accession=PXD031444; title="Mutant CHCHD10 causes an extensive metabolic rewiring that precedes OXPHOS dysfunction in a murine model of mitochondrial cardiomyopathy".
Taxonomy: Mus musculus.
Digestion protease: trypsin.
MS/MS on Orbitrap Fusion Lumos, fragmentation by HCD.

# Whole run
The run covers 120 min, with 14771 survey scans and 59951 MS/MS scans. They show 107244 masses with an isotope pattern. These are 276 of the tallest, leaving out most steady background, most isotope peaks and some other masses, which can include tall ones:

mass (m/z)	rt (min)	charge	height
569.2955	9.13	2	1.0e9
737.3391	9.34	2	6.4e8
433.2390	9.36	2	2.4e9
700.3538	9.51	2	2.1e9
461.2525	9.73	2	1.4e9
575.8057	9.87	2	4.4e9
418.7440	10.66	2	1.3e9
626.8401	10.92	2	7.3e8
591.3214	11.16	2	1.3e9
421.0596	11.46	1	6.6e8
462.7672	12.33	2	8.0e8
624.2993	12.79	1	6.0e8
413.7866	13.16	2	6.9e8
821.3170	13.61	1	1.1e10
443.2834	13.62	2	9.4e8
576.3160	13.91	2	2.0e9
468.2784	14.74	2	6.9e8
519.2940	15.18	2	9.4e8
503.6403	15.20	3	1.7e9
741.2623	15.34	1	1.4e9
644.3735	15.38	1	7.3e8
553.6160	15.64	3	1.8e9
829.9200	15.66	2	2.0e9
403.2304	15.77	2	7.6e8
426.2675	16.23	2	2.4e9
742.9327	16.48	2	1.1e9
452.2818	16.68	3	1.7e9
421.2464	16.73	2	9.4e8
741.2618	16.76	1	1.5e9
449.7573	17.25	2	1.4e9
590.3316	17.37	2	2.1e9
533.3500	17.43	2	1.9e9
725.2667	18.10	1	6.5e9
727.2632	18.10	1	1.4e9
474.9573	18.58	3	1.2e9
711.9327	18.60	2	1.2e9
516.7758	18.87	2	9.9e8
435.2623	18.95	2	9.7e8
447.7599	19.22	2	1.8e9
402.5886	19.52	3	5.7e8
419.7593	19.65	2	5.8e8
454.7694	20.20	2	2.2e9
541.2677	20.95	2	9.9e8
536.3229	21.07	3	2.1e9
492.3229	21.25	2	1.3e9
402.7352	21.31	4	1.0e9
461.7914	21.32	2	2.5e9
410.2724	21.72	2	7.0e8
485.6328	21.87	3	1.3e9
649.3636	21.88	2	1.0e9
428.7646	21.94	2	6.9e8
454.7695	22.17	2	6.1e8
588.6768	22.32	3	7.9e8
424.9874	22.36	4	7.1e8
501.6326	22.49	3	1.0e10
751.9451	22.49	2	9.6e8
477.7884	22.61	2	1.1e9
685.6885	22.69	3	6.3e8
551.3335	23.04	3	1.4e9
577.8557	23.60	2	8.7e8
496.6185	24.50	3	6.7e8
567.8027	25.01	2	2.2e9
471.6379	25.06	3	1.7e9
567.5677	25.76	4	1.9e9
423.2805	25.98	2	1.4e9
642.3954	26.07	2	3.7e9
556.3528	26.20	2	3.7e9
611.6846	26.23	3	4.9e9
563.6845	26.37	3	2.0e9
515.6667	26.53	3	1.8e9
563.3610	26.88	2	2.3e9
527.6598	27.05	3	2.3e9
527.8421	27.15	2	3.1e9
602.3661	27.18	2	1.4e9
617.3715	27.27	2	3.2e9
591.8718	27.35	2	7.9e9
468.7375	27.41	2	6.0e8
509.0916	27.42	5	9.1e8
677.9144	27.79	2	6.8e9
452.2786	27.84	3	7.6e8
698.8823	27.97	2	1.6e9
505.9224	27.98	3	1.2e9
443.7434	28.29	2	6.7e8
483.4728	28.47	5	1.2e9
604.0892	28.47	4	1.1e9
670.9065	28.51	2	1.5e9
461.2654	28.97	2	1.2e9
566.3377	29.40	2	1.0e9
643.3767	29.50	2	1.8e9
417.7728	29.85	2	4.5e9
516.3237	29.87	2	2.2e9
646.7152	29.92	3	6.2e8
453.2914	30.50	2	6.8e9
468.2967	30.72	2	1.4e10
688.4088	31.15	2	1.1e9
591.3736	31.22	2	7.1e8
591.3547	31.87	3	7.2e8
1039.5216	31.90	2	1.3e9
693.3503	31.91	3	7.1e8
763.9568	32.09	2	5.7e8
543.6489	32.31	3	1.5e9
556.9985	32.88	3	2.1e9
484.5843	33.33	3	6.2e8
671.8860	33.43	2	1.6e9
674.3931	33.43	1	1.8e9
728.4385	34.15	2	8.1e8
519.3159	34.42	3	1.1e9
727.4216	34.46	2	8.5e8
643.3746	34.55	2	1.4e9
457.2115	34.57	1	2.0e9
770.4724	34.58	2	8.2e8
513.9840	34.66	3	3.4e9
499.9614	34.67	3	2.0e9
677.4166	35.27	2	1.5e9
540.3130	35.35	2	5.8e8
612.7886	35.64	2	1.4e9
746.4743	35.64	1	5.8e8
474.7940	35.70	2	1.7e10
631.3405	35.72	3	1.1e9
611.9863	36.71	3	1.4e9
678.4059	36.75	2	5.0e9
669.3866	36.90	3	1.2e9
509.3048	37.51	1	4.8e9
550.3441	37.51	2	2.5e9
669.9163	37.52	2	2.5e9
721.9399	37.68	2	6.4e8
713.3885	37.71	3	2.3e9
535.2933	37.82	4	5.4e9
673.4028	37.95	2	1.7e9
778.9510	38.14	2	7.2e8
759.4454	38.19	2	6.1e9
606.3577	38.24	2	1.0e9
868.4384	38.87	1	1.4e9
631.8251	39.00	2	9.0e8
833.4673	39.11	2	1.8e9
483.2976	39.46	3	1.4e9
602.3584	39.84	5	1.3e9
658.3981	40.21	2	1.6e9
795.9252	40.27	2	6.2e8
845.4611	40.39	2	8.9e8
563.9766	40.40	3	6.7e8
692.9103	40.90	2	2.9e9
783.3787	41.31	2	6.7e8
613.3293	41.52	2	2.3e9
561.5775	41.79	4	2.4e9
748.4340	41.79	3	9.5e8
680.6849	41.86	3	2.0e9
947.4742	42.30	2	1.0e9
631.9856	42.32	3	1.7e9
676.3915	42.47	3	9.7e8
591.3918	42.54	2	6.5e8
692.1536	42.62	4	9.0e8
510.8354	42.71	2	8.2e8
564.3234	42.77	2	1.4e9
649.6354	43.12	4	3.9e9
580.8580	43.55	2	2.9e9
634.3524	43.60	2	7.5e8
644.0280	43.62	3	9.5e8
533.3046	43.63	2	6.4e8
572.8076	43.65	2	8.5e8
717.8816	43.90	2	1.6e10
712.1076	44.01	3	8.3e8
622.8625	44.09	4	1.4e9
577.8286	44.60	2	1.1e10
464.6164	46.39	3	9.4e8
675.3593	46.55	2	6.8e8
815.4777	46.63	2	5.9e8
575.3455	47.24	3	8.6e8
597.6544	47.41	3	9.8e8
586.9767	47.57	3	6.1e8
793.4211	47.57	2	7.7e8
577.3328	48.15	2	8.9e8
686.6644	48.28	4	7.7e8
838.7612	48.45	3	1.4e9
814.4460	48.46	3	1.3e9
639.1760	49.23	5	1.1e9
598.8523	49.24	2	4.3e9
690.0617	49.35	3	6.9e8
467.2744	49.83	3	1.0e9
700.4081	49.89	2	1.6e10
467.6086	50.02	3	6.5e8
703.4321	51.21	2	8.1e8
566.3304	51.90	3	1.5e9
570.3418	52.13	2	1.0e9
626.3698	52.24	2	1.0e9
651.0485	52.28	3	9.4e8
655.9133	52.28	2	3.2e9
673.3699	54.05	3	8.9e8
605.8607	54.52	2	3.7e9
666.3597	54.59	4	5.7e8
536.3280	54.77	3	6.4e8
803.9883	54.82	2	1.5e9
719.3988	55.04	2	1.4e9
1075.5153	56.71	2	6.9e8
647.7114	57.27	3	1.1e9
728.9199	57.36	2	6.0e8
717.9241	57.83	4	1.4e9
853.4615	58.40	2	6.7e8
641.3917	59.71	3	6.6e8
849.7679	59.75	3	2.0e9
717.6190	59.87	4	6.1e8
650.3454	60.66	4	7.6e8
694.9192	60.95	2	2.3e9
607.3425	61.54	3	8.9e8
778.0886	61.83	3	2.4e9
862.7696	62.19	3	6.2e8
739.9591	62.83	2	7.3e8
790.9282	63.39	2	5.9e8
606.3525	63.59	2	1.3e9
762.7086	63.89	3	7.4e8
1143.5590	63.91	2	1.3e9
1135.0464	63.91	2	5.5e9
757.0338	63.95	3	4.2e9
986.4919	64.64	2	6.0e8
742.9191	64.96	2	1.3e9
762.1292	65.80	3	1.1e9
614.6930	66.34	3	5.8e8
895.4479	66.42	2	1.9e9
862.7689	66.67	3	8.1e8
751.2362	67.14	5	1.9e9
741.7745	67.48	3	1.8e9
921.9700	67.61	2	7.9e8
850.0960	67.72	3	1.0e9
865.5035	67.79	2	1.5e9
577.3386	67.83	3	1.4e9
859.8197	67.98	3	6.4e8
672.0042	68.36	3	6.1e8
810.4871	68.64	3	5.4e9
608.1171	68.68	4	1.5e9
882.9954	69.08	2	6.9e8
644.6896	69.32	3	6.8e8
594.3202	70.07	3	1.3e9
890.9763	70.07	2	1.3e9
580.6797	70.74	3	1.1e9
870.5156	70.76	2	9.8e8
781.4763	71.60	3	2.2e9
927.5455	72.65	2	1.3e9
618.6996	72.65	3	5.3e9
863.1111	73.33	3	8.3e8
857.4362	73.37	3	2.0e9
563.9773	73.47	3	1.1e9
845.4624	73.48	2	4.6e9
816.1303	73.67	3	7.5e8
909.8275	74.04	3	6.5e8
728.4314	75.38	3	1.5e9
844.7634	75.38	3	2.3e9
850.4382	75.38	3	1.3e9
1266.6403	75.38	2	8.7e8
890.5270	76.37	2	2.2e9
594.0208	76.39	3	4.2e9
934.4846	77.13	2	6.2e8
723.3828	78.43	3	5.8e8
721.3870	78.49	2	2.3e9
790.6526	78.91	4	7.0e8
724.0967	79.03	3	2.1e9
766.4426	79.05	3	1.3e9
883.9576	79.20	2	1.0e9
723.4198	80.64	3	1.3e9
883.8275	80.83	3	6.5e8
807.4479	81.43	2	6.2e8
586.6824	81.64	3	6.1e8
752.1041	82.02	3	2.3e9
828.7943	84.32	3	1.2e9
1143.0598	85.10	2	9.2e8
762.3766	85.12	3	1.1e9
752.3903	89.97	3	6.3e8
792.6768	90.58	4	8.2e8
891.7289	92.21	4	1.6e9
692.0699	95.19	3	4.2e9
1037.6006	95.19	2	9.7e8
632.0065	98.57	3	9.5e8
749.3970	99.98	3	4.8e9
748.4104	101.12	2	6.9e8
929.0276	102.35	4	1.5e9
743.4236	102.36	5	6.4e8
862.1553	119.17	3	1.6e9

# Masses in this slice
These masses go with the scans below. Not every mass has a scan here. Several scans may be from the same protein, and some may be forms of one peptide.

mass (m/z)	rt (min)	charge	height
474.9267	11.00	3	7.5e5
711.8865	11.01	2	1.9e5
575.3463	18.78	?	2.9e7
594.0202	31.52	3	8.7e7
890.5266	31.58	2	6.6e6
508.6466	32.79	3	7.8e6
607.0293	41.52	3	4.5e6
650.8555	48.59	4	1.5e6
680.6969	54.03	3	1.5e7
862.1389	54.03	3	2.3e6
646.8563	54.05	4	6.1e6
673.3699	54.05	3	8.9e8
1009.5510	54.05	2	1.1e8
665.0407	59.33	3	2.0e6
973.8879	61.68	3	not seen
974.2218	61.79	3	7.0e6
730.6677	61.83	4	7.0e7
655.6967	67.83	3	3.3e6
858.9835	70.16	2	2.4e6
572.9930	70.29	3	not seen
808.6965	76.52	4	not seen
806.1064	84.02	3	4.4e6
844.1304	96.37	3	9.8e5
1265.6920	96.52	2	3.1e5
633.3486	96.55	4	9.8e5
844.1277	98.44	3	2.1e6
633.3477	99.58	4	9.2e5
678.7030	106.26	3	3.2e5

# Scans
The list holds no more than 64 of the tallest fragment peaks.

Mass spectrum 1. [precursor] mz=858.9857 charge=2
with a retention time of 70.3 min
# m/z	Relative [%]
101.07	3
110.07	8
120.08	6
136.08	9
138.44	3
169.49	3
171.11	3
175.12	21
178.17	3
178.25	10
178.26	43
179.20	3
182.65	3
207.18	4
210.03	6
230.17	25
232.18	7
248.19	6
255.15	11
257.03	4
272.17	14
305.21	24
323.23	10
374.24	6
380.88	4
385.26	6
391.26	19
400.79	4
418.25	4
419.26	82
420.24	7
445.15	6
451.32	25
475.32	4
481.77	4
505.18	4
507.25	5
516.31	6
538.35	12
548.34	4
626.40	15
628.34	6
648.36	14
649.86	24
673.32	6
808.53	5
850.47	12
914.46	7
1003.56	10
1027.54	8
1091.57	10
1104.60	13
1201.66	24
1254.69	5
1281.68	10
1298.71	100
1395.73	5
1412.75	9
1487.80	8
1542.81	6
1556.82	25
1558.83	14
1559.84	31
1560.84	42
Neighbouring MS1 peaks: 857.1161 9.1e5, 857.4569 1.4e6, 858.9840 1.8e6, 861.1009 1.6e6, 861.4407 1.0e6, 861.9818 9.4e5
Fragment annotation: 175.12 is y1; 272.17 is y2; 385.26 is y3; 626.40 is y5; 1003.56 is y8; 1104.60 is y9; 1201.66 is y10; 1298.71 is y11; 649.86 is y11++; 419.26 is b1; 516.31 is b2; 1091.57 is b7; 255.15 is y2-NH3; 1281.68 is y11-NH3; 391.26 is a1; 850.47 is p-NH3++; 673.32 is int. PPTFTE; 101.07 is immonium Q; 120.08 is immonium F; 305.21 is cleaved tag
Sequences that fit:
* (tmtpro)-NPPTFTELQLPR	0.99
Protein: 2',5'-phosphodiesterase 12 (Pde12, Q3TIU4)

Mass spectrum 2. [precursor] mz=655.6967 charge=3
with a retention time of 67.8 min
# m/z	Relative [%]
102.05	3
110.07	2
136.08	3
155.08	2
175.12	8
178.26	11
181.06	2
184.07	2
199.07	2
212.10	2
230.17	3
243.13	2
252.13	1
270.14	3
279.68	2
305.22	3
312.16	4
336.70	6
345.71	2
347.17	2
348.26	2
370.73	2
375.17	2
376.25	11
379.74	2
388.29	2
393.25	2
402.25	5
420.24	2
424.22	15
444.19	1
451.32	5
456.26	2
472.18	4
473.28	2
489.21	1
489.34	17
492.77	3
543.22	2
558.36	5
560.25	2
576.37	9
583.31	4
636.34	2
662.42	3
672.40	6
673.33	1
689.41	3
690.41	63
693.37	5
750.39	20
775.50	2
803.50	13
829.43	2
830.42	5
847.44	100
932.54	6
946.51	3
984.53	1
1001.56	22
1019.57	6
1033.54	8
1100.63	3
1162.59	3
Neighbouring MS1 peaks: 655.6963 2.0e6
Fragment annotation: 175.12 is y1; 473.28 is y4; 636.34 is y5; 693.37 is y6; 750.39 is y7; 847.44 is y8; 424.22 is y8++; 946.51 is y9; 1033.54 is y10; 1162.59 is y11; 376.25 is b1; 489.34 is b2; 576.37 is b3; 690.41 is b4; 803.50 is b5; 932.54 is b6; 1019.57 is b7; 456.26 is y4-NH3; 830.42 is y8-NH3; 558.36 is b3-H2O; 672.40 is b4-H2O; 1001.56 is b7-H2O; 1100.63 is b8-H2O; 348.26 is a1; 662.42 is a4; 775.50 is a5; 155.08 is int. PG; 212.10 is int. PGG; 243.13 is int. LE; 375.17 is int. PGGY; 489.21 is int. PGGYN; 560.25 is int. PGGYNA; 102.05 is immonium E; 136.08 is immonium Y; 305.22 is cleaved tag
Sequences that fit:
* (tmtpro)-ALSNLESVPGGYNALR	0.99
Protein: Ubiquilin-4 (Ubqln4, Q99NB8)

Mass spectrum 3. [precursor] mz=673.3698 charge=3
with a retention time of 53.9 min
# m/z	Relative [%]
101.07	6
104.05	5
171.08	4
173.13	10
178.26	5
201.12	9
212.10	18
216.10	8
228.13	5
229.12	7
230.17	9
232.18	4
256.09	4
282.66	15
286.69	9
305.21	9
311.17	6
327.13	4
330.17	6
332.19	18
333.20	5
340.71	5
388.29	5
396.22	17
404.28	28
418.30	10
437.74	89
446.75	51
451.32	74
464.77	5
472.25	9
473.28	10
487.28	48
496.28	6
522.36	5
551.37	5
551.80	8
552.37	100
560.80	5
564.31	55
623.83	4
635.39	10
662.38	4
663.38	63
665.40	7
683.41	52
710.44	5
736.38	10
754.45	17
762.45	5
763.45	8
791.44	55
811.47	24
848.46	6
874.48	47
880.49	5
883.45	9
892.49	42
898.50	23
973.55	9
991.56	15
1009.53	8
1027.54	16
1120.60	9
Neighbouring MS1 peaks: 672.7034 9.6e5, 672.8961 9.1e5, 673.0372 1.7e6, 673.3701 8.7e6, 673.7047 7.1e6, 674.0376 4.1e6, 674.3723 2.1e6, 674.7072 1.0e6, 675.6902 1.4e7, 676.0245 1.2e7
Fragment annotation: 451.32 is y1; 552.37 is y2; 683.41 is y3; 754.45 is y4; 811.47 is y5; 898.50 is y6; 1027.54 is y7; 404.28 is b1; 564.31 is b2; 663.38 is b3; 791.44 is b4; 892.49 is b5; 991.56 is b6; 1120.60 is b7; 665.40 is y3-H2O; 333.20 is y3-H2O++; 880.49 is y6-H2O; 1009.53 is y7-H2O; 874.48 is b5-H2O; 973.55 is b6-H2O; 635.39 is a3; 763.45 is a4; 173.13 is int. TV-CO; 201.12 is int. TV; 216.10 is int. SGA; 228.13 is int. VQ; 229.12 is int. VE; 330.17 is int. TVE; 101.07 is immonium Q; 104.05 is immonium M; 305.21 is cleaved tag
Sequences that fit:
* (tmtpro)-VC(cam)VQTVESGAMTK(tmtpro)	0.99
Protein: Isocitrate dehydrogenase [NADP], mitochondrial (Idh2, P54071)

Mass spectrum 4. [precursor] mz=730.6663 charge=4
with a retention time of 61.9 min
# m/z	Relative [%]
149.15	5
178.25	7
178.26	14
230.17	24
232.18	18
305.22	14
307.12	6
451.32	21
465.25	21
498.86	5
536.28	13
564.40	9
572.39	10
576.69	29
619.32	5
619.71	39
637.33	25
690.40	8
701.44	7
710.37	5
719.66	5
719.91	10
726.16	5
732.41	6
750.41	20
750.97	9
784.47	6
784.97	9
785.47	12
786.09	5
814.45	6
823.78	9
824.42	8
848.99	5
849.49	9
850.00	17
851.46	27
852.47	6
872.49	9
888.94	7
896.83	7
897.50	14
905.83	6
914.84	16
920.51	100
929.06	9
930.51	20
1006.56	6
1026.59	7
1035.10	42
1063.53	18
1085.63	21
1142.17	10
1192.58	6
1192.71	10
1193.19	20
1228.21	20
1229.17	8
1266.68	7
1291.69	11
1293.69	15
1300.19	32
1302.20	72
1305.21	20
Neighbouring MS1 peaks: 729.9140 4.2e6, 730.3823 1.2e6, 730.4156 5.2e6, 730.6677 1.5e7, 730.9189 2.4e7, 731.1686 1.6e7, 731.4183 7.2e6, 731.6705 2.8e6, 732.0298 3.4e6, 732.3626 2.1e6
Fragment annotation: 451.32 is y1; 564.40 is y2; 498.86 is y3++; 572.39 is y4++; 701.44 is y6++; 750.97 is y7++; 576.69 is y9+++; 929.06 is y10++; 619.71 is y10+++; 1035.10 is y12++; 690.40 is y12+++; 1085.63 is y13++; 1142.17 is y14++; 1228.21 is y16++; 465.25 is b1; 536.28 is b2; 637.33 is b3; 750.41 is b4; 851.46 is b5; 1192.58 is b8; 710.37 is b10++; 824.42 is b12++; 888.94 is b13++; 786.09 is b15+++; 823.78 is b16+++; 1026.59 is y12-NH3++; 619.32 is b3-H2O; 732.41 is b4-H2O; 930.51 is b6-H2O; 726.16 is p-H2O++++; 305.22 is cleaved tag
Sequences that fit:
* (tmtpro)-C(cam)ATITPDEARVEEFK(tmtpro)LK(tmtpro)	0.99
Protein: Isocitrate dehydrogenase [NADP], mitochondrial (Idh2, P54071)

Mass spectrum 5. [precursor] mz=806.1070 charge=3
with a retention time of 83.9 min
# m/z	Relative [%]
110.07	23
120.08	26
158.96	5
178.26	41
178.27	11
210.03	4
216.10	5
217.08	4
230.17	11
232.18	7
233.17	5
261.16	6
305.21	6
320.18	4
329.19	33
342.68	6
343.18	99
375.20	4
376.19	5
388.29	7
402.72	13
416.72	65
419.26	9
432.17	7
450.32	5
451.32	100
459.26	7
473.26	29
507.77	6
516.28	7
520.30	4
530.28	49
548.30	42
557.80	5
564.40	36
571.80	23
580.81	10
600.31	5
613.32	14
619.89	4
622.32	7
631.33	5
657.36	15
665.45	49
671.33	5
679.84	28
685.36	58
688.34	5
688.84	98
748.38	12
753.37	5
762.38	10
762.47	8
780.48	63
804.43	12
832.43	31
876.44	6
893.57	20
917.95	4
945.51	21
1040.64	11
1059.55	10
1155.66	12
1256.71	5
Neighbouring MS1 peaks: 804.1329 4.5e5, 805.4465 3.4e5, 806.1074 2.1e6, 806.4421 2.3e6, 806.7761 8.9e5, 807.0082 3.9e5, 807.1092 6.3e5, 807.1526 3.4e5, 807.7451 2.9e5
Fragment annotation: 451.32 is y1; 564.40 is y2; 665.45 is y3; 780.48 is y4; 893.57 is y5; 1040.64 is y6; 1155.66 is y7; 1256.71 is y8; 419.26 is b1; 548.30 is b2; 685.36 is b3; 343.18 is b3++; 832.43 is b4; 416.72 is b4++; 945.51 is b5; 473.26 is b5++; 1059.55 is b6; 530.28 is b6++; 580.81 is b7++; 631.33 is b8++; 688.84 is b9++; 762.38 is b10++; 876.44 is b12++; 762.47 is y4-H2O; 571.80 is b7-H2O++; 622.32 is b8-H2O++; 679.84 is b9-H2O++; 753.37 is b10-H2O++; 917.95 is b13-H2O++; 520.30 is a2; 657.36 is a3; 804.43 is a4; 216.10 is int. NT; 217.08 is int. TD; 233.17 is int. FL-CO; 261.16 is int. FL; 375.20 is int. FLN; 376.19 is int. DFL; 432.17 is int. NTTD; 110.07 is immonium H; 120.08 is immonium F; 305.21 is cleaved tag
Sequences that fit:
* (tmtpro)-NEHFLNTTDFLDTIK(tmtpro)	0.99
Protein: Isocitrate dehydrogenase [NADP], mitochondrial (Idh2, P54071)

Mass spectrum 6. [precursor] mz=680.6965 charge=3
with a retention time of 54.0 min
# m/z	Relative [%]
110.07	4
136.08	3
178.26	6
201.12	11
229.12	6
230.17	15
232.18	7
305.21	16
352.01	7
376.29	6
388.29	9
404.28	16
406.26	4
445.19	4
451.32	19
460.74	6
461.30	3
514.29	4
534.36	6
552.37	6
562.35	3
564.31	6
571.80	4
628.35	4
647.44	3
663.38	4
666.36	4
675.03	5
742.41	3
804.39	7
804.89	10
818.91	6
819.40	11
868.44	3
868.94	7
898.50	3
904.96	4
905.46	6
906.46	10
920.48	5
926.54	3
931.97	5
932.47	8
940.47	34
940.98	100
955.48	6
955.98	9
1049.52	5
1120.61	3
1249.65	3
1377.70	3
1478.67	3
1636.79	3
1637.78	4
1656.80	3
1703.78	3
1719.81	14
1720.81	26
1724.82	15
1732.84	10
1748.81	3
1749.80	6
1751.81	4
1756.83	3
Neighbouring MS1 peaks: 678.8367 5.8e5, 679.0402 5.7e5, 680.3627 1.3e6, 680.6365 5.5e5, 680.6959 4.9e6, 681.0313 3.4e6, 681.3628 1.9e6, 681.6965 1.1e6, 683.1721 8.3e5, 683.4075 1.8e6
Fragment annotation: -
Sequences that fit: unknown

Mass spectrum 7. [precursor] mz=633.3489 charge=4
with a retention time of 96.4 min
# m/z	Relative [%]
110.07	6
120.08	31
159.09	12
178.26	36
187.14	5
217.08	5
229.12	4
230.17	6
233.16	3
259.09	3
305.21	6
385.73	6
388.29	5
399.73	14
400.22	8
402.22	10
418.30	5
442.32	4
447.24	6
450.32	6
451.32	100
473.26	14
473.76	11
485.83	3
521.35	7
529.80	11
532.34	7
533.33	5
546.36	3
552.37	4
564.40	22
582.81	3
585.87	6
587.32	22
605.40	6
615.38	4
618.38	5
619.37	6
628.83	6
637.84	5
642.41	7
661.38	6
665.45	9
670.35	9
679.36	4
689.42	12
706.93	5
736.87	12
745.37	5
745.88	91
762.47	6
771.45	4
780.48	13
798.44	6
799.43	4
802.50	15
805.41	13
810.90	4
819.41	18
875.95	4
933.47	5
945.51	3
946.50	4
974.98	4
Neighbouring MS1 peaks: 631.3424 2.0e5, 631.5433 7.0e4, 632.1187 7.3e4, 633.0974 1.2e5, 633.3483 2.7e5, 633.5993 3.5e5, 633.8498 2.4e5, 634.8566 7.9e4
Compared with scan 5, the neutral mass is about 114.07 Da heavier. Shared peaks include scan 5's y1, y2, y3 and y4. Moved by the same mass, divided by the ion's charge: scan 5's b6++ to 587.32 (b7++ here), b7++ to 637.84 (b8++ here), b9++ to 745.88 (b10++ here), b10++ to 819.41 (b11++ here), b12++ to 933.47 (b13++ here).
Fragment annotation: 451.32 is y1; 564.40 is y2; 665.45 is y3; 780.48 is y4; 418.30 is b1; 532.34 is b2; 661.38 is b3; 798.44 is b4; 399.73 is b4++; 945.51 is b5; 473.26 is b5++; 529.80 is b6++; 587.32 is b7++; 637.84 is b8++; 745.88 is b10++; 819.41 is b11++; 875.95 is b12++; 933.47 is b13++; 762.47 is y4-H2O; 679.36 is b9-H2O++; 736.87 is b10-H2O++; 810.90 is b11-NH3++; 974.98 is b14-H2O++; 217.08 is int. N(deam)T; 229.12 is int. LN(deam); 110.07 is immonium H; 120.08 is immonium F; 305.21 is cleaved tag
Sequences that fit:
* (tmtpro)-LNEHFLN(deam)TTDFLDTIK(tmtpro)	0.98
Protein: Isocitrate dehydrogenase [NADP], mitochondrial (Idh2, P54071)

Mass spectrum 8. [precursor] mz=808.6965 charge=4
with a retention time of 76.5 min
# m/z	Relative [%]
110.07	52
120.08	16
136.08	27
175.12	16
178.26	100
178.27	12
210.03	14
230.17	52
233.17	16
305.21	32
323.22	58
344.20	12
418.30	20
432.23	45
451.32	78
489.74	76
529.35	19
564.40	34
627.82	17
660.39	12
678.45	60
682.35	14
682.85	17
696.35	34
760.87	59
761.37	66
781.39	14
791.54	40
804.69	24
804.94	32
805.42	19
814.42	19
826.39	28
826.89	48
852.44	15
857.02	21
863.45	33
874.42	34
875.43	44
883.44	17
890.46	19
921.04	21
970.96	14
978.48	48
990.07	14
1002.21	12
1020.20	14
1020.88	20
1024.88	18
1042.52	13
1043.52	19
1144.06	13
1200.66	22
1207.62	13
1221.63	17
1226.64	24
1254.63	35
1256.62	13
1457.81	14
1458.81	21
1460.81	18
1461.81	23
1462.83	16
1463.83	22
Fragment annotation: -
Sequences that fit: no peptide assigned

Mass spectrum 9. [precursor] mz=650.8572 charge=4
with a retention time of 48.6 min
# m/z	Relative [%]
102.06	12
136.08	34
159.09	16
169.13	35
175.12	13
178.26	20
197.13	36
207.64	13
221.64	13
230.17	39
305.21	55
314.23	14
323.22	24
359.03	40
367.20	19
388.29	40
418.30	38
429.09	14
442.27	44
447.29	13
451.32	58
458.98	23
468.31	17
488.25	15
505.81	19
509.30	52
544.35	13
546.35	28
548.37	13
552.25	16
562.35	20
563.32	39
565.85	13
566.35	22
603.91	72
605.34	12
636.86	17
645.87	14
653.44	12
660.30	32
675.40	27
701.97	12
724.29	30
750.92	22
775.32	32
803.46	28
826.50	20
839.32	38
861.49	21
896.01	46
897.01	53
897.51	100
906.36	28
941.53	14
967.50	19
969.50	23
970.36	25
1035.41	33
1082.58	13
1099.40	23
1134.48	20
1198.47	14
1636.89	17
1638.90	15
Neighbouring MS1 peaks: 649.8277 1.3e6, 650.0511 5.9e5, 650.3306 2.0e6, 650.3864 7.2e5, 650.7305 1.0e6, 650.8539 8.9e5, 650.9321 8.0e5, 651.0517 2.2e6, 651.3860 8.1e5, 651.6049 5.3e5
Fragment annotation: 175.12 is y1; 552.25 is y4; 724.29 is y6; 839.32 is y7; 970.36 is y8; 1099.40 is y9; 1198.47 is y10; 603.91 is b5++; 701.97 is b7++; 468.31 is b7+++; 544.35 is b9+++; 488.25 is y4-CH4SO; 660.30 is y6-CH4SO; 775.32 is y7-CH4SO; 906.36 is y8-CH4SO; 1035.41 is y9-CH4SO; 1134.48 is y10-CH4SO; 314.23 is b3-H2O++; 102.06 is immonium E; 305.21 is cleaved tag
Sequences that fit:
* IK(tmtpro)VEK(tmtpro)PVVEMDGDEM(ox)TR	0.99
Protein: Isocitrate dehydrogenase [NADP], mitochondrial (Idh2, P54071)

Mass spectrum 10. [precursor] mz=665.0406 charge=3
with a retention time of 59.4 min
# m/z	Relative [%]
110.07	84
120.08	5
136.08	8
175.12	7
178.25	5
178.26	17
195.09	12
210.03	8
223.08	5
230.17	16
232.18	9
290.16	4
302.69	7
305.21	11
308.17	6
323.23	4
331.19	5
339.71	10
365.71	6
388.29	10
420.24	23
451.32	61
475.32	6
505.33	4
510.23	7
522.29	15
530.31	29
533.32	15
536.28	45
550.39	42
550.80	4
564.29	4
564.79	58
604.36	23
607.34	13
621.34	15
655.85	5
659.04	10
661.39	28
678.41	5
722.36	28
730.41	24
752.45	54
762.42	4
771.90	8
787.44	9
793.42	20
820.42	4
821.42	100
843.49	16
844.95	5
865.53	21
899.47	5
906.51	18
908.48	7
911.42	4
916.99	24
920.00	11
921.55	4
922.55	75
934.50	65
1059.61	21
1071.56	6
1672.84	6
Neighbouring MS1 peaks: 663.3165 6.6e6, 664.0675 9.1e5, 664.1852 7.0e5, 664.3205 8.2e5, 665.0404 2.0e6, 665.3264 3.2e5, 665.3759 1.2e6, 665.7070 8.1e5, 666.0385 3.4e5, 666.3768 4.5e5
Fragment annotation: 451.32 is y1; 550.39 is y2; 752.45 is y4; 865.53 is y5; 922.55 is y6; 1059.61 is y7; 530.31 is y7++; 787.44 is y12++; 420.24 is b1; 533.32 is b2; 604.36 is b3; 661.39 is b4; 821.42 is b5; 934.50 is b6; 1071.56 is b7; 536.28 is b7++; 564.79 is b8++; 621.34 is b9++; 722.36 is b11++; 771.90 is b12++; 655.85 is b10-H2O++; 505.33 is a2; 793.42 is a5; 906.51 is a6; 659.04 is p-H2O+++; 195.09 is int. HG; 308.17 is int. IHG; 110.07 is immonium H; 305.21 is cleaved tag
Sequences that fit:
* (tmtpro)-DLAGC(cam)IHGLSN(deam)VK(tmtpro)	0.99
Protein: Isocitrate dehydrogenase [NADP], mitochondrial (Idh2, P54071)

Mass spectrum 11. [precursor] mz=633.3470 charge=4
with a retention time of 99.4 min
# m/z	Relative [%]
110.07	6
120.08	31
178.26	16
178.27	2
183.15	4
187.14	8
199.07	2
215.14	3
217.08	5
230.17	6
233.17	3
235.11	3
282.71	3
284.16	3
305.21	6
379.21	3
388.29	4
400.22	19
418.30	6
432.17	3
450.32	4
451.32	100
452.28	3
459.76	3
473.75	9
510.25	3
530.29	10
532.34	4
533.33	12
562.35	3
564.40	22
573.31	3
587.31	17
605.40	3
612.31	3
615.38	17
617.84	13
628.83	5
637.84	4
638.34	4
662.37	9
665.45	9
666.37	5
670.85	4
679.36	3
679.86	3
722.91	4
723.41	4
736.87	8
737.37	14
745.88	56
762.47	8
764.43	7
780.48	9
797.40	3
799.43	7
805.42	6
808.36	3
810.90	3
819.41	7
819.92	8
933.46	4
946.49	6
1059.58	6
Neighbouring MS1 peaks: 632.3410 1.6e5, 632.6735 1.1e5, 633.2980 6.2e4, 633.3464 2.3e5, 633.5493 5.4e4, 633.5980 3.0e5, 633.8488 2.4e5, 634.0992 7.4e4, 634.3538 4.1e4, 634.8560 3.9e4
The same precursor as scan 7, but 3 min later. A modification may sit on another residue here, which would move the fragments between the two sites. The peaks in common include scan 7's b8++, b10++, b11++, b13++, y1, y2, y3 and y4.
Fragment annotation: 451.32 is y1; 564.40 is y2; 282.71 is y2++; 665.45 is y3; 780.48 is y4; 418.30 is b1; 533.33 is b2; 662.37 is b3; 799.43 is b4; 400.22 is b4++; 946.49 is b5; 473.75 is b5++; 1059.58 is b6; 530.29 is b6++; 587.31 is b7++; 637.84 is b8++; 745.88 is b10++; 819.41 is b11++; 933.46 is b13++; 762.47 is y4-H2O; 679.36 is b9-H2O++; 736.87 is b10-H2O++; 737.37 is b10-NH3++; 810.90 is b11-NH3++; 187.14 is int. TI-CO; 199.07 is int. TD-H2O; 215.14 is int. TI; 217.08 is int. TD; 432.17 is int. NTTD; 110.07 is immonium H; 120.08 is immonium F; 305.21 is cleaved tag; 638.34 is b8++ 13C; 679.86 is b9-H2O++ 13C; 819.92 is b11++ 13C
Sequences that fit:
* (tmtpro)-LN(deam)EHFLNTTDFLDTIK(tmtpro)	0.98
Protein: Isocitrate dehydrogenase [NADP], mitochondrial (Idh2, P54071)

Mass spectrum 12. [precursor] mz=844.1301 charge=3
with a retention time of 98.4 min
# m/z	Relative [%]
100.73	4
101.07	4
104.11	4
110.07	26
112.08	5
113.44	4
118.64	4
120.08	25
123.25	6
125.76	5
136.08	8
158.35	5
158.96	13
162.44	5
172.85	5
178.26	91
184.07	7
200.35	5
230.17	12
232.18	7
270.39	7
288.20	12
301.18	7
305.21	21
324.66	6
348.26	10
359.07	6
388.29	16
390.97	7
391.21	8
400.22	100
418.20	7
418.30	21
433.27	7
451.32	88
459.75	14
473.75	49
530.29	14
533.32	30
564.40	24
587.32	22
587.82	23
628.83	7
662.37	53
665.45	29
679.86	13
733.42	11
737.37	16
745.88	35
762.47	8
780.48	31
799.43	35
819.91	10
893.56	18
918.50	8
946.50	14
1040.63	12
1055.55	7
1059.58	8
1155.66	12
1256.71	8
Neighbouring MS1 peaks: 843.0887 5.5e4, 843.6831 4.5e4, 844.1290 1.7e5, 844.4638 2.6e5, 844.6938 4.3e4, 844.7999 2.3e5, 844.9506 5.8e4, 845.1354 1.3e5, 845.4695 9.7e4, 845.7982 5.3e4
The same neutral mass as scan 7, at another charge, but 2 min later. A modification may sit on another residue here, which would move the fragments between the two sites. Shared peaks include that scan's b1, b7++, b10++, y1, y2, y3 and y4.
Fragment annotation: 451.32 is y1; 564.40 is y2; 665.45 is y3; 780.48 is y4; 893.56 is y5; 1040.63 is y6; 1155.66 is y7; 1256.71 is y8; 418.30 is b1; 533.32 is b2; 662.37 is b3; 799.43 is b4; 400.22 is b4++; 946.50 is b5; 473.75 is b5++; 1059.58 is b6; 530.29 is b6++; 587.32 is b7++; 745.88 is b10++; 762.47 is y4-H2O; 391.21 is b4-H2O++; 628.83 is b8-H2O++; 737.37 is b10-NH3++; 918.50 is a5; 110.07 is immonium H; 120.08 is immonium F; 305.21 is cleaved tag; 587.82 is b7++ 13C
Sequences that fit:
* (tmtpro)-LN(deam)EHFLNTTDFLDTIK(tmtpro)	0.99
Protein: Isocitrate dehydrogenase [NADP], mitochondrial (Idh2, P54071)

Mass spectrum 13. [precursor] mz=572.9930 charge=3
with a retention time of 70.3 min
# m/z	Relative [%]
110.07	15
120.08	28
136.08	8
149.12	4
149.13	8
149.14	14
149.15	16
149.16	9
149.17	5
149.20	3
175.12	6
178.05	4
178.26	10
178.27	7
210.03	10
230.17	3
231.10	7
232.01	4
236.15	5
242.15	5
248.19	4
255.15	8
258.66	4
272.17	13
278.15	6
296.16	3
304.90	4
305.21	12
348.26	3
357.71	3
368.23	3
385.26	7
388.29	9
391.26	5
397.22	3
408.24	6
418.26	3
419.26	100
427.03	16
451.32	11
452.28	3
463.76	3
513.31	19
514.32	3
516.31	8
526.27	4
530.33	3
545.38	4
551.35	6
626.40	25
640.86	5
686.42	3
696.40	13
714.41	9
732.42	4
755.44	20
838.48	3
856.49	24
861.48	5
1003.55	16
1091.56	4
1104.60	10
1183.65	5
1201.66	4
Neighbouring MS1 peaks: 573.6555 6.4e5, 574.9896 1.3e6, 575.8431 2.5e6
The same neutral mass as scan 1, at another charge and at about the same time. Recurring here: scan 1's b7, y1, y2, y3, y5, y8, y9 and y10.
Fragment annotation: 175.12 is y1; 272.17 is y2; 385.26 is y3; 513.31 is y4; 626.40 is y5; 755.44 is y6; 856.49 is y7; 1003.55 is y8; 1104.60 is y9; 1201.66 is y10; 419.26 is b1; 516.31 is b2; 714.41 is b4; 861.48 is b5; 1091.56 is b7; 255.15 is y2-NH3; 368.23 is y3-NH3; 838.48 is y7-H2O; 1183.65 is y10-H2O; 640.86 is y11-H2O++; 696.40 is b4-H2O; 391.26 is a1; 686.42 is a4; 231.10 is int. TE; 242.15 is int. LQ; 278.15 is int. PPT-H2O; 296.16 is int. PPT; 452.28 is int. LQLP; 120.08 is immonium F; 305.21 is cleaved tag
Sequences that fit:
* (tmtpro)-NPPTFTELQLPR	0.99
Protein: 2',5'-phosphodiesterase 12 (Pde12, Q3TIU4)

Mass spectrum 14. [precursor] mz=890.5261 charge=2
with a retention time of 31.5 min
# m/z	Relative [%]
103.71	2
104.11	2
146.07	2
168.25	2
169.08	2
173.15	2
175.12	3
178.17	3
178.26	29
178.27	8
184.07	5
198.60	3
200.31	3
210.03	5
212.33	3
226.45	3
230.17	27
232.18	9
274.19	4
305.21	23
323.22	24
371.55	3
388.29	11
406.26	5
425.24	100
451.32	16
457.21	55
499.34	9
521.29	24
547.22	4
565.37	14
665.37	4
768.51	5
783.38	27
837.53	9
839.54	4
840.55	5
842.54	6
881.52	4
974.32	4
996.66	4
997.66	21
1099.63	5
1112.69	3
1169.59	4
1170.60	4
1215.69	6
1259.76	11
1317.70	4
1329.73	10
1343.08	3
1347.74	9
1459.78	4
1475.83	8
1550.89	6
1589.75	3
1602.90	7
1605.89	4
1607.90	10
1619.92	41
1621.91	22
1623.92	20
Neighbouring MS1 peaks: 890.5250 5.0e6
Fragment annotation: 451.32 is y1; 565.37 is y2; 997.66 is y3; 1112.69 is y4; 1259.76 is y5; 406.26 is b1; 521.29 is b2; 783.38 is b4; 1215.69 is b5; 1329.73 is b6; 665.37 is b6++; 881.52 is p-H2O++; 305.21 is cleaved tag
Sequences that fit:
* (tmtpro)-TDFDK(tmtpro)NK(tmtpro)	0.99
Protein: Isocitrate dehydrogenase [NADP], mitochondrial (Idh2, P54071)

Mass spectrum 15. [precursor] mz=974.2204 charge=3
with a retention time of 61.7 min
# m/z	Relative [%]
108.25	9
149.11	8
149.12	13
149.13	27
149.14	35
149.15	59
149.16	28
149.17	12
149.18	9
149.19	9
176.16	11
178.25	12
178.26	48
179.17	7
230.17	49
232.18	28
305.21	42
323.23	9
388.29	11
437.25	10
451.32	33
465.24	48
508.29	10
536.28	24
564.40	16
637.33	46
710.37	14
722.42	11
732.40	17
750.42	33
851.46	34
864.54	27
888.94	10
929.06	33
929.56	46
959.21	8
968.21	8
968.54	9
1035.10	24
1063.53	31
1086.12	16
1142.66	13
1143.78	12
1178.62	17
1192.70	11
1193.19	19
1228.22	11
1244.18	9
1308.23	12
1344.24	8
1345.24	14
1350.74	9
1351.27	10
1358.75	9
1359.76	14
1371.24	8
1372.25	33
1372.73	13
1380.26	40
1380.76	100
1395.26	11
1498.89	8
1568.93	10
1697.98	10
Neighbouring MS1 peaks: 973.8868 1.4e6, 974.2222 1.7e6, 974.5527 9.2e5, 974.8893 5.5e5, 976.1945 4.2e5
Fragment annotation: 451.32 is y1; 564.40 is y2; 1143.78 is y4; 864.54 is y9++; 929.06 is y10++; 1035.10 is y12++; 1192.70 is y15++; 1228.22 is y16++; 465.24 is b1; 536.28 is b2; 637.33 is b3; 750.42 is b4; 851.46 is b5; 1063.53 is b7; 710.37 is b10++; 888.94 is b13++; 1178.62 is b15++; 732.40 is b4-H2O; 437.25 is a1; 508.29 is a2; 722.42 is a4; 968.21 is p-NH3+++; 305.21 is cleaved tag; 929.56 is y10++ 13C; 1193.19 is y15++ 13C
Sequences that fit:
* (tmtpro)-C(cam)ATITPDEARVEEFK(tmtpro)LK(tmtpro) picked at isotope +1	0.99
Protein: Isocitrate dehydrogenase [NADP], mitochondrial (Idh2, P54071)

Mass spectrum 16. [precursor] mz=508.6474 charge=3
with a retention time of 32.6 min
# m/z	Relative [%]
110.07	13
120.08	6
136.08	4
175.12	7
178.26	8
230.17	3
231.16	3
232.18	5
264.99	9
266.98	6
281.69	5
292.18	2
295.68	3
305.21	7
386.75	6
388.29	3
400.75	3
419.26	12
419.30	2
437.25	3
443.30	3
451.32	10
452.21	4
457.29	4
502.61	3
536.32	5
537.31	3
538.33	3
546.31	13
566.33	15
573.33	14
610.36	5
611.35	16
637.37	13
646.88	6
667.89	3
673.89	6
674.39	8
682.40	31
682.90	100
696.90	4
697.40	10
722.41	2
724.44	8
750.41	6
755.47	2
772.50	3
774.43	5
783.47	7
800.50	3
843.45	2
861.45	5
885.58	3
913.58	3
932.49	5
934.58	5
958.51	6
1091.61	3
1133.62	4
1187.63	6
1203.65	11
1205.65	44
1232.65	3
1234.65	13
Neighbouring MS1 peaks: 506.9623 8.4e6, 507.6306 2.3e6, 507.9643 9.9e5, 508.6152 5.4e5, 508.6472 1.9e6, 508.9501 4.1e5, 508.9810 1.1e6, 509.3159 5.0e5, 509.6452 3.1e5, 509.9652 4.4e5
Fragment annotation: 451.32 is y1; 611.35 is y2; 724.44 is y3; 934.58 is y5; 231.16 is b1++; 295.68 is b2++; 800.50 is b4; 400.75 is b4++; 913.58 is b5; 457.29 is b5++; 537.31 is b6++; 573.33 is b2-NH3; 783.47 is b4-NH3; 772.50 is a4; 885.58 is a5; 305.21 is cleaved tag
Sequences that fit:
* (tmtpro)-REPIIC(cam)K(tmtpro)	0.99
Protein: Isocitrate dehydrogenase [NADP], mitochondrial (Idh2, P54071)

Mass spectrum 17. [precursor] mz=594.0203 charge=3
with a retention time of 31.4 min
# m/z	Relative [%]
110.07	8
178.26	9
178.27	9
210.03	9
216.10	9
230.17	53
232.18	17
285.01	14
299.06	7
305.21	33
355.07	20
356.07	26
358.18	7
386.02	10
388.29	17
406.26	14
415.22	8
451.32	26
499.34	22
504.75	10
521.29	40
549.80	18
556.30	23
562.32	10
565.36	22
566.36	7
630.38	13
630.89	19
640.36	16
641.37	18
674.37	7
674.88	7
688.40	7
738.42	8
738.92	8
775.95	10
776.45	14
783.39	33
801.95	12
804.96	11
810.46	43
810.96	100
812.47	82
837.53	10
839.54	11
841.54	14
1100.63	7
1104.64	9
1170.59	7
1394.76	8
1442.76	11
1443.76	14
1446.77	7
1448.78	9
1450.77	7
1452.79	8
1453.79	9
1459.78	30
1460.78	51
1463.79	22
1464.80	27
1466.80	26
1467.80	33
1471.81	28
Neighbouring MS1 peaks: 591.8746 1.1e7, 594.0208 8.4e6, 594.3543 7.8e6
Same neutral mass as scan 14, in a different charge state and at about the same time. Shared peaks include scan 14's b1, b2, b4, y1 and y2.
Fragment annotation: 451.32 is y1; 565.36 is y2; 499.34 is y3++; 630.38 is y5++; 406.26 is b1; 521.29 is b2; 783.39 is b4; 640.36 is a3; 305.21 is cleaved tag; 630.89 is y5++ 13C
Sequences that fit:
* (tmtpro)-TDFDK(tmtpro)NK(tmtpro)	0.99
Protein: Isocitrate dehydrogenase [NADP], mitochondrial (Idh2, P54071)

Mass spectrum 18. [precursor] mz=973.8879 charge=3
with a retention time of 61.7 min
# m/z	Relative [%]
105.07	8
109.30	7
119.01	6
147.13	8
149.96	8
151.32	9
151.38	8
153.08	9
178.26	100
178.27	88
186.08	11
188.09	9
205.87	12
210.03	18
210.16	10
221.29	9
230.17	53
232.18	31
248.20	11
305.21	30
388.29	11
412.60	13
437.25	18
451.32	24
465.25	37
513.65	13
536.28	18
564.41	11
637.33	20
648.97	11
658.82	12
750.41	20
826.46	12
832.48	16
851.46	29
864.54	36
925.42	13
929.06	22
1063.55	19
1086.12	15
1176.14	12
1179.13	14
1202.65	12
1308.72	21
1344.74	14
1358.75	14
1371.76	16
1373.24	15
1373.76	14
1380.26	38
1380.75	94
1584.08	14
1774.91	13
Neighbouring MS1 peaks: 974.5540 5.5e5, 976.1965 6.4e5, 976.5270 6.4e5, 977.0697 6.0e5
The same neutral mass as scan 4, at another charge and at about the same time. Recurring here: scan 4's b1, b2, b3, b4, b5, y1, y2 and y10++.
Fragment annotation: 451.32 is y1; 564.41 is y2; 864.54 is y9++; 929.06 is y10++; 465.25 is b1; 536.28 is b2; 637.33 is b3; 750.41 is b4; 851.46 is b5; 1063.55 is b7; 437.25 is a1; 305.21 is cleaved tag
Sequences that fit:
* (tmtpro)-C(cam)ATITPDEARVEEFK(tmtpro)LK(tmtpro)	0.99
Protein: Isocitrate dehydrogenase [NADP], mitochondrial (Idh2, P54071)

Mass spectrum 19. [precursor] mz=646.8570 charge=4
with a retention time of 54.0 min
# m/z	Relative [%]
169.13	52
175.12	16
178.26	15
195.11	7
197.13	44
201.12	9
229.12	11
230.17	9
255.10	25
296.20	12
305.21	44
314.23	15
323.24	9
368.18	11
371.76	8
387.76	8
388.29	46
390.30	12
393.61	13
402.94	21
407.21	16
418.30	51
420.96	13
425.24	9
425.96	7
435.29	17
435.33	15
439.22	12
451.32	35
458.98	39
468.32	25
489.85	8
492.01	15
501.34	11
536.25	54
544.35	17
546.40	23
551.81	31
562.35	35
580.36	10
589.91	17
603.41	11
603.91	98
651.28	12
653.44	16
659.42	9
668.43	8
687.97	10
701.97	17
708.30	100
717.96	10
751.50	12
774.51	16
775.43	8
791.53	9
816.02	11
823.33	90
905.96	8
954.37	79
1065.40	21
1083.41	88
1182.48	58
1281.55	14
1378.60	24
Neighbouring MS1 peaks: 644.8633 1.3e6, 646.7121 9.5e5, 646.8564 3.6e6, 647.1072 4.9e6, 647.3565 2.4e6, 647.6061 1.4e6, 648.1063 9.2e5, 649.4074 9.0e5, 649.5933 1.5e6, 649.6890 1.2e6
Compared with scan 9, this peptide measures about 16.00 Da lighter. Recurring here: scan 9's b5++, b7++, b7+++, b9+++ and y1. Moved by the same mass: that scan's y4 to 536.25, y6 to 708.30, y7 to 823.33, y8 to 954.37, y9 to 1083.41.
Fragment annotation: 175.12 is y1; 407.21 is y3; 536.25 is y4; 651.28 is y5; 708.30 is y6; 823.33 is y7; 954.37 is y8; 1083.41 is y9; 1182.48 is y10; 1281.55 is y11; 1378.60 is y12; 905.96 is y13++; 546.40 is b2; 323.24 is b3++; 774.51 is b4; 387.76 is b4++; 603.91 is b5++; 402.94 is b5+++; 435.29 is b6+++; 701.97 is b7++; 468.32 is b7+++; 751.50 is b8++; 501.34 is b8+++; 816.02 is b9++; 544.35 is b9+++; 1065.40 is y9-H2O; 314.23 is b3-H2O++; 169.13 is int. PV-CO; 197.13 is int. PV; 201.12 is int. VE-CO; 229.12 is int. VE; 296.20 is int. PVV; 425.24 is int. PVVE; 562.35 is int. EK(tmtpro); 305.21 is cleaved tag
Sequences that fit:
* IK(tmtpro)VEK(tmtpro)PVVEMDGDEMTR	0.99
Protein: Isocitrate dehydrogenase [NADP], mitochondrial (Idh2, P54071)

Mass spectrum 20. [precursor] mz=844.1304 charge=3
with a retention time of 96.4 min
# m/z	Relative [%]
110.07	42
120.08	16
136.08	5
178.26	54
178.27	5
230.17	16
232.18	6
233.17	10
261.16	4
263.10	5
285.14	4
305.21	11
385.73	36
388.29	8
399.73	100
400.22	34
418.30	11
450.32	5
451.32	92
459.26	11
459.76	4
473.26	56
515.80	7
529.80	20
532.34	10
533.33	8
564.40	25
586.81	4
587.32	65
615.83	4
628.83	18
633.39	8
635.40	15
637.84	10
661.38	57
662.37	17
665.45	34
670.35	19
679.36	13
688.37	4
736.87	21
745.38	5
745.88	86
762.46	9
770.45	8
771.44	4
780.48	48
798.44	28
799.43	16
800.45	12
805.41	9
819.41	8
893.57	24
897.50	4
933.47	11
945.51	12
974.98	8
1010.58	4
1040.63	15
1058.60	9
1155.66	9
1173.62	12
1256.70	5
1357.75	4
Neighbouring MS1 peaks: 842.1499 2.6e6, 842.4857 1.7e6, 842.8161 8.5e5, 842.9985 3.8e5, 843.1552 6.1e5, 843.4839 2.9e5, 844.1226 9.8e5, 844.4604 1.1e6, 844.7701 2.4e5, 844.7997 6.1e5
The same precursor as scan 12, but 2 min earlier. A modification may sit on another residue here, which would move the fragments between the two sites. Recurring here: that scan's y1, y2, y3, y4, y5, y6, y7 and y8.
Fragment annotation: 451.32 is y1; 564.40 is y2; 665.45 is y3; 780.48 is y4; 893.57 is y5; 1040.63 is y6; 1155.66 is y7; 1256.70 is y8; 1357.75 is y9; 418.30 is b1; 532.34 is b2; 661.38 is b3; 798.44 is b4; 399.73 is b4++; 945.51 is b5; 473.26 is b5++; 1058.60 is b6; 529.80 is b6++; 1173.62 is b7; 587.32 is b7++; 637.84 is b8++; 688.37 is b9++; 745.88 is b10++; 819.41 is b11++; 933.47 is b13++; 762.46 is y4-H2O; 628.83 is b8-H2O++; 679.36 is b9-H2O++; 736.87 is b10-H2O++; 974.98 is b14-H2O++; 633.39 is a3; 770.45 is a4; 233.17 is int. FL-CO; 261.16 is int. FL; 263.10 is int. DF; 285.14 is int. HF; 110.07 is immonium H; 120.08 is immonium F; 305.21 is cleaved tag
Sequences that fit:
* (tmtpro)-LNEHFLN(deam)TTDFLDTIK(tmtpro)	0.99
Protein: Isocitrate dehydrogenase [NADP], mitochondrial (Idh2, P54071)

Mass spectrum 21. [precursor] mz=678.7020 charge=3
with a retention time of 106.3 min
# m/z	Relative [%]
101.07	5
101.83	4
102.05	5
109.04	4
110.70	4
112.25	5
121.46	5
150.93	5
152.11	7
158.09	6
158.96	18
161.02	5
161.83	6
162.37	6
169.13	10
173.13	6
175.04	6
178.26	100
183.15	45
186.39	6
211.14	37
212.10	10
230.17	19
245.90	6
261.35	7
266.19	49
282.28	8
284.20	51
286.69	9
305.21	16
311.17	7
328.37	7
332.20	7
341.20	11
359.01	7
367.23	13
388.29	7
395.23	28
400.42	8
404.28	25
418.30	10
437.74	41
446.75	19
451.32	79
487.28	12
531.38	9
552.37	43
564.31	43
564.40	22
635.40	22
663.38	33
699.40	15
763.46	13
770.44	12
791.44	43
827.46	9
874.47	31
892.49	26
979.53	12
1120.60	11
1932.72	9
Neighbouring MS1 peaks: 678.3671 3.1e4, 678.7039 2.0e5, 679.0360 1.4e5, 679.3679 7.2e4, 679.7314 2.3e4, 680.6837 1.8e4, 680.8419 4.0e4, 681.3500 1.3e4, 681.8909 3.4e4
Compared with scan 3, the neutral mass is about 16.00 Da heavier. Shared peaks include scan 3's b1, b2, b3, b4, b5, b7, y1 and y2. Moved by the same mass: that scan's y3 to 699.40, y4 to 770.44, y5 to 827.46.
Fragment annotation: 451.32 is y1; 552.37 is y2; 699.40 is y3; 770.44 is y4; 827.46 is y5; 404.28 is b1; 564.31 is b2; 663.38 is b3; 791.44 is b4; 892.49 is b5; 1120.60 is b7; 635.40 is y3-CH4SO; 341.20 is y3-H2O++; 763.46 is y5-CH4SO; 979.53 is y7-CH4SO; 874.47 is b5-H2O; 101.07 is immonium Q; 102.05 is immonium E; 305.21 is cleaved tag
Sequences that fit:
* (tmtpro)-VC(cam)VQTVESGAM(ox)TK(tmtpro)	0.99
Protein: Isocitrate dehydrogenase [NADP], mitochondrial (Idh2, P54071)

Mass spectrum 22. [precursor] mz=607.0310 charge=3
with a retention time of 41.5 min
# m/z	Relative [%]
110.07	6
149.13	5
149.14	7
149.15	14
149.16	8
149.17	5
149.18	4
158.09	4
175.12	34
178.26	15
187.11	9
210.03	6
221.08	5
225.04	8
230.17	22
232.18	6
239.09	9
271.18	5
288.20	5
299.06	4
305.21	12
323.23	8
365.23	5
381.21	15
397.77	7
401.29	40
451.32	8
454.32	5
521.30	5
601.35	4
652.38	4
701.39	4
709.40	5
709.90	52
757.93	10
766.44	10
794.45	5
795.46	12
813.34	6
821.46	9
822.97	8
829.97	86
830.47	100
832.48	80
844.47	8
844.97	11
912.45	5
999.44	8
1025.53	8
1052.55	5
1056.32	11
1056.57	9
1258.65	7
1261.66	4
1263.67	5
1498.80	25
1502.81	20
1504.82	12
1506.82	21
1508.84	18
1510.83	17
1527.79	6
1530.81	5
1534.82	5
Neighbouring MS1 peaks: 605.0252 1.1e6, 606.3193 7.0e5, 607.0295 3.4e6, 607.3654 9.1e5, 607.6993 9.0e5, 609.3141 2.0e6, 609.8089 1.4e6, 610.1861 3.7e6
Fragment annotation: 175.12 is y1; 288.20 is y2; 401.29 is y3; 912.45 is y8; 1025.53 is y9; 397.77 is b2++; 454.32 is b3++; 652.38 is b7++; 709.90 is b8++; 766.44 is b9++; 158.09 is y1-NH3; 271.18 is y2-NH3; 701.39 is b8-NH3++; 757.93 is b9-NH3++; 601.35 is p-NH3+++; 305.21 is cleaved tag
Sequences that fit:
* (tmtpro)-GK(tmtpro)LD(-h2o)GNQDLIR	0.60
* (tmtpro)-GK(tmtpro)LDGNQD(-h2o)LIR	0.25
* another sequence or form	0.15
These differ only in where the modification sits.
Protein: Isocitrate dehydrogenase [NADP], mitochondrial (Idh2, P54071)

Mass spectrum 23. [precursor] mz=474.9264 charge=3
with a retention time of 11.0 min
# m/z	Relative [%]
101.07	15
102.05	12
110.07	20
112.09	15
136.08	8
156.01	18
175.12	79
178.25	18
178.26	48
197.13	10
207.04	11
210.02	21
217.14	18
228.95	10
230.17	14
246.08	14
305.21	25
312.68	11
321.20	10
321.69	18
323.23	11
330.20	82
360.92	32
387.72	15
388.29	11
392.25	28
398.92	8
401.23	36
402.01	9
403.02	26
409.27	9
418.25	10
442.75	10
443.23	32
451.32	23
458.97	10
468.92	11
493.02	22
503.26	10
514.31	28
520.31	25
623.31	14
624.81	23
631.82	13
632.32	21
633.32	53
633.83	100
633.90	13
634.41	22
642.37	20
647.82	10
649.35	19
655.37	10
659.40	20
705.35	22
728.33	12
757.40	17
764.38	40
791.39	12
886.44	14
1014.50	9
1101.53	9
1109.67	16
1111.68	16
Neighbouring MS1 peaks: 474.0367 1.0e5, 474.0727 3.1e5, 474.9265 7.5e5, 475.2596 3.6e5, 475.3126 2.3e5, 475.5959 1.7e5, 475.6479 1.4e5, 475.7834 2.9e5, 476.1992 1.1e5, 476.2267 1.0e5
Fragment annotation: 175.12 is y1; 418.25 is y3; 659.40 is y5; 330.20 is y5++; 387.72 is y6++; 392.25 is b1; 520.31 is b2; 649.35 is b3; 764.38 is b4; 401.23 is y3-NH3; 514.31 is y4-NH3; 642.37 is y5-NH3; 321.20 is y5-H2O++; 321.69 is y5-NH3++; 757.40 is y6-NH3; 886.44 is y7-NH3; 443.23 is y7-H2O++; 1014.50 is y8-NH3; 632.32 is b3-NH3; 468.92 is p-H2O+++; 101.07 is immonium Q; 102.05 is immonium E; 112.09 is immonium R-NH3; 305.21 is cleaved tag
Sequences that fit:
* (tmtpro)-SQEDQLSRR	0.99
Protein: Charged multivesicular body protein 1a (Chmp1a, Q921W0)

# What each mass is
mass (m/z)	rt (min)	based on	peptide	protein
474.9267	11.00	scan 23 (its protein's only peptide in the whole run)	(tmtpro)-SQEDQLSRR	Chmp1a (rests on one peptide)
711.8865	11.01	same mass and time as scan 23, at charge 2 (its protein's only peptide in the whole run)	(tmtpro)-SQEDQLSRR	Chmp1a (rests on one peptide)
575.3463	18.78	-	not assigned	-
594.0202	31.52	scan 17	(tmtpro)-TDFDK(tmtpro)NK(tmtpro)	Idh2
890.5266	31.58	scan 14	(tmtpro)-TDFDK(tmtpro)NK(tmtpro)	Idh2
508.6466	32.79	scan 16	(tmtpro)-REPIIC(cam)K(tmtpro)	Idh2
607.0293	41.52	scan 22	(tmtpro)-GK(tmtpro)LD(-h2o)GNQDLIR (site uncertain)	Idh2
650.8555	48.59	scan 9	IK(tmtpro)VEK(tmtpro)PVVEMDGDEM(ox)TR	Idh2
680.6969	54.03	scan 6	not assigned	-
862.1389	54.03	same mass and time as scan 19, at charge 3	IK(tmtpro)VEK(tmtpro)PVVEMDGDEMTR	Idh2
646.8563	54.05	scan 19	IK(tmtpro)VEK(tmtpro)PVVEMDGDEMTR	Idh2
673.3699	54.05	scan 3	(tmtpro)-VC(cam)VQTVESGAMTK(tmtpro)	Idh2
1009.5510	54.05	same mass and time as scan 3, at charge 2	(tmtpro)-VC(cam)VQTVESGAMTK(tmtpro)	Idh2
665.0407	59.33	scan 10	(tmtpro)-DLAGC(cam)IHGLSN(deam)VK(tmtpro)	Idh2
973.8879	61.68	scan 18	(tmtpro)-C(cam)ATITPDEARVEEFK(tmtpro)LK(tmtpro)	Idh2
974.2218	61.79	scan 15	(tmtpro)-C(cam)ATITPDEARVEEFK(tmtpro)LK(tmtpro) picked at isotope +1	Idh2
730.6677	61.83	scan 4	(tmtpro)-C(cam)ATITPDEARVEEFK(tmtpro)LK(tmtpro)	Idh2
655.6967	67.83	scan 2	(tmtpro)-ALSNLESVPGGYNALR	Ubqln4
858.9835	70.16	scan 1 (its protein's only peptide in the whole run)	(tmtpro)-NPPTFTELQLPR	Pde12 (rests on one peptide)
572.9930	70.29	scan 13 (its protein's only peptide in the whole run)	(tmtpro)-NPPTFTELQLPR	Pde12 (rests on one peptide)
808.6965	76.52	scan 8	not assigned	-
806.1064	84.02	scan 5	(tmtpro)-NEHFLNTTDFLDTIK(tmtpro)	Idh2
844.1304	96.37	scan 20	(tmtpro)-LNEHFLN(deam)TTDFLDTIK(tmtpro)	Idh2
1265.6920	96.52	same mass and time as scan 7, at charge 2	(tmtpro)-LNEHFLN(deam)TTDFLDTIK(tmtpro)	Idh2
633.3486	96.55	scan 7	(tmtpro)-LNEHFLN(deam)TTDFLDTIK(tmtpro)	Idh2
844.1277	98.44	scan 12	(tmtpro)-LN(deam)EHFLNTTDFLDTIK(tmtpro)	Idh2
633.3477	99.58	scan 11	(tmtpro)-LN(deam)EHFLNTTDFLDTIK(tmtpro)	Idh2
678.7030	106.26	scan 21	(tmtpro)-VC(cam)VQTVESGAM(ox)TK(tmtpro)	Idh2

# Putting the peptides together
- Scans 3, 4, 5, 7, 9, 10, 11, 12, 14, 15, 16, 17, 18, 19, 20, 21 and 22: 9 peptides of Isocitrate dehydrogenase [NADP], mitochondrial (Idh2, P54071). These scans cover residues 44-60, 113-129, 149-155, 276-282, 383-393 and 401-442 of its 452 residues.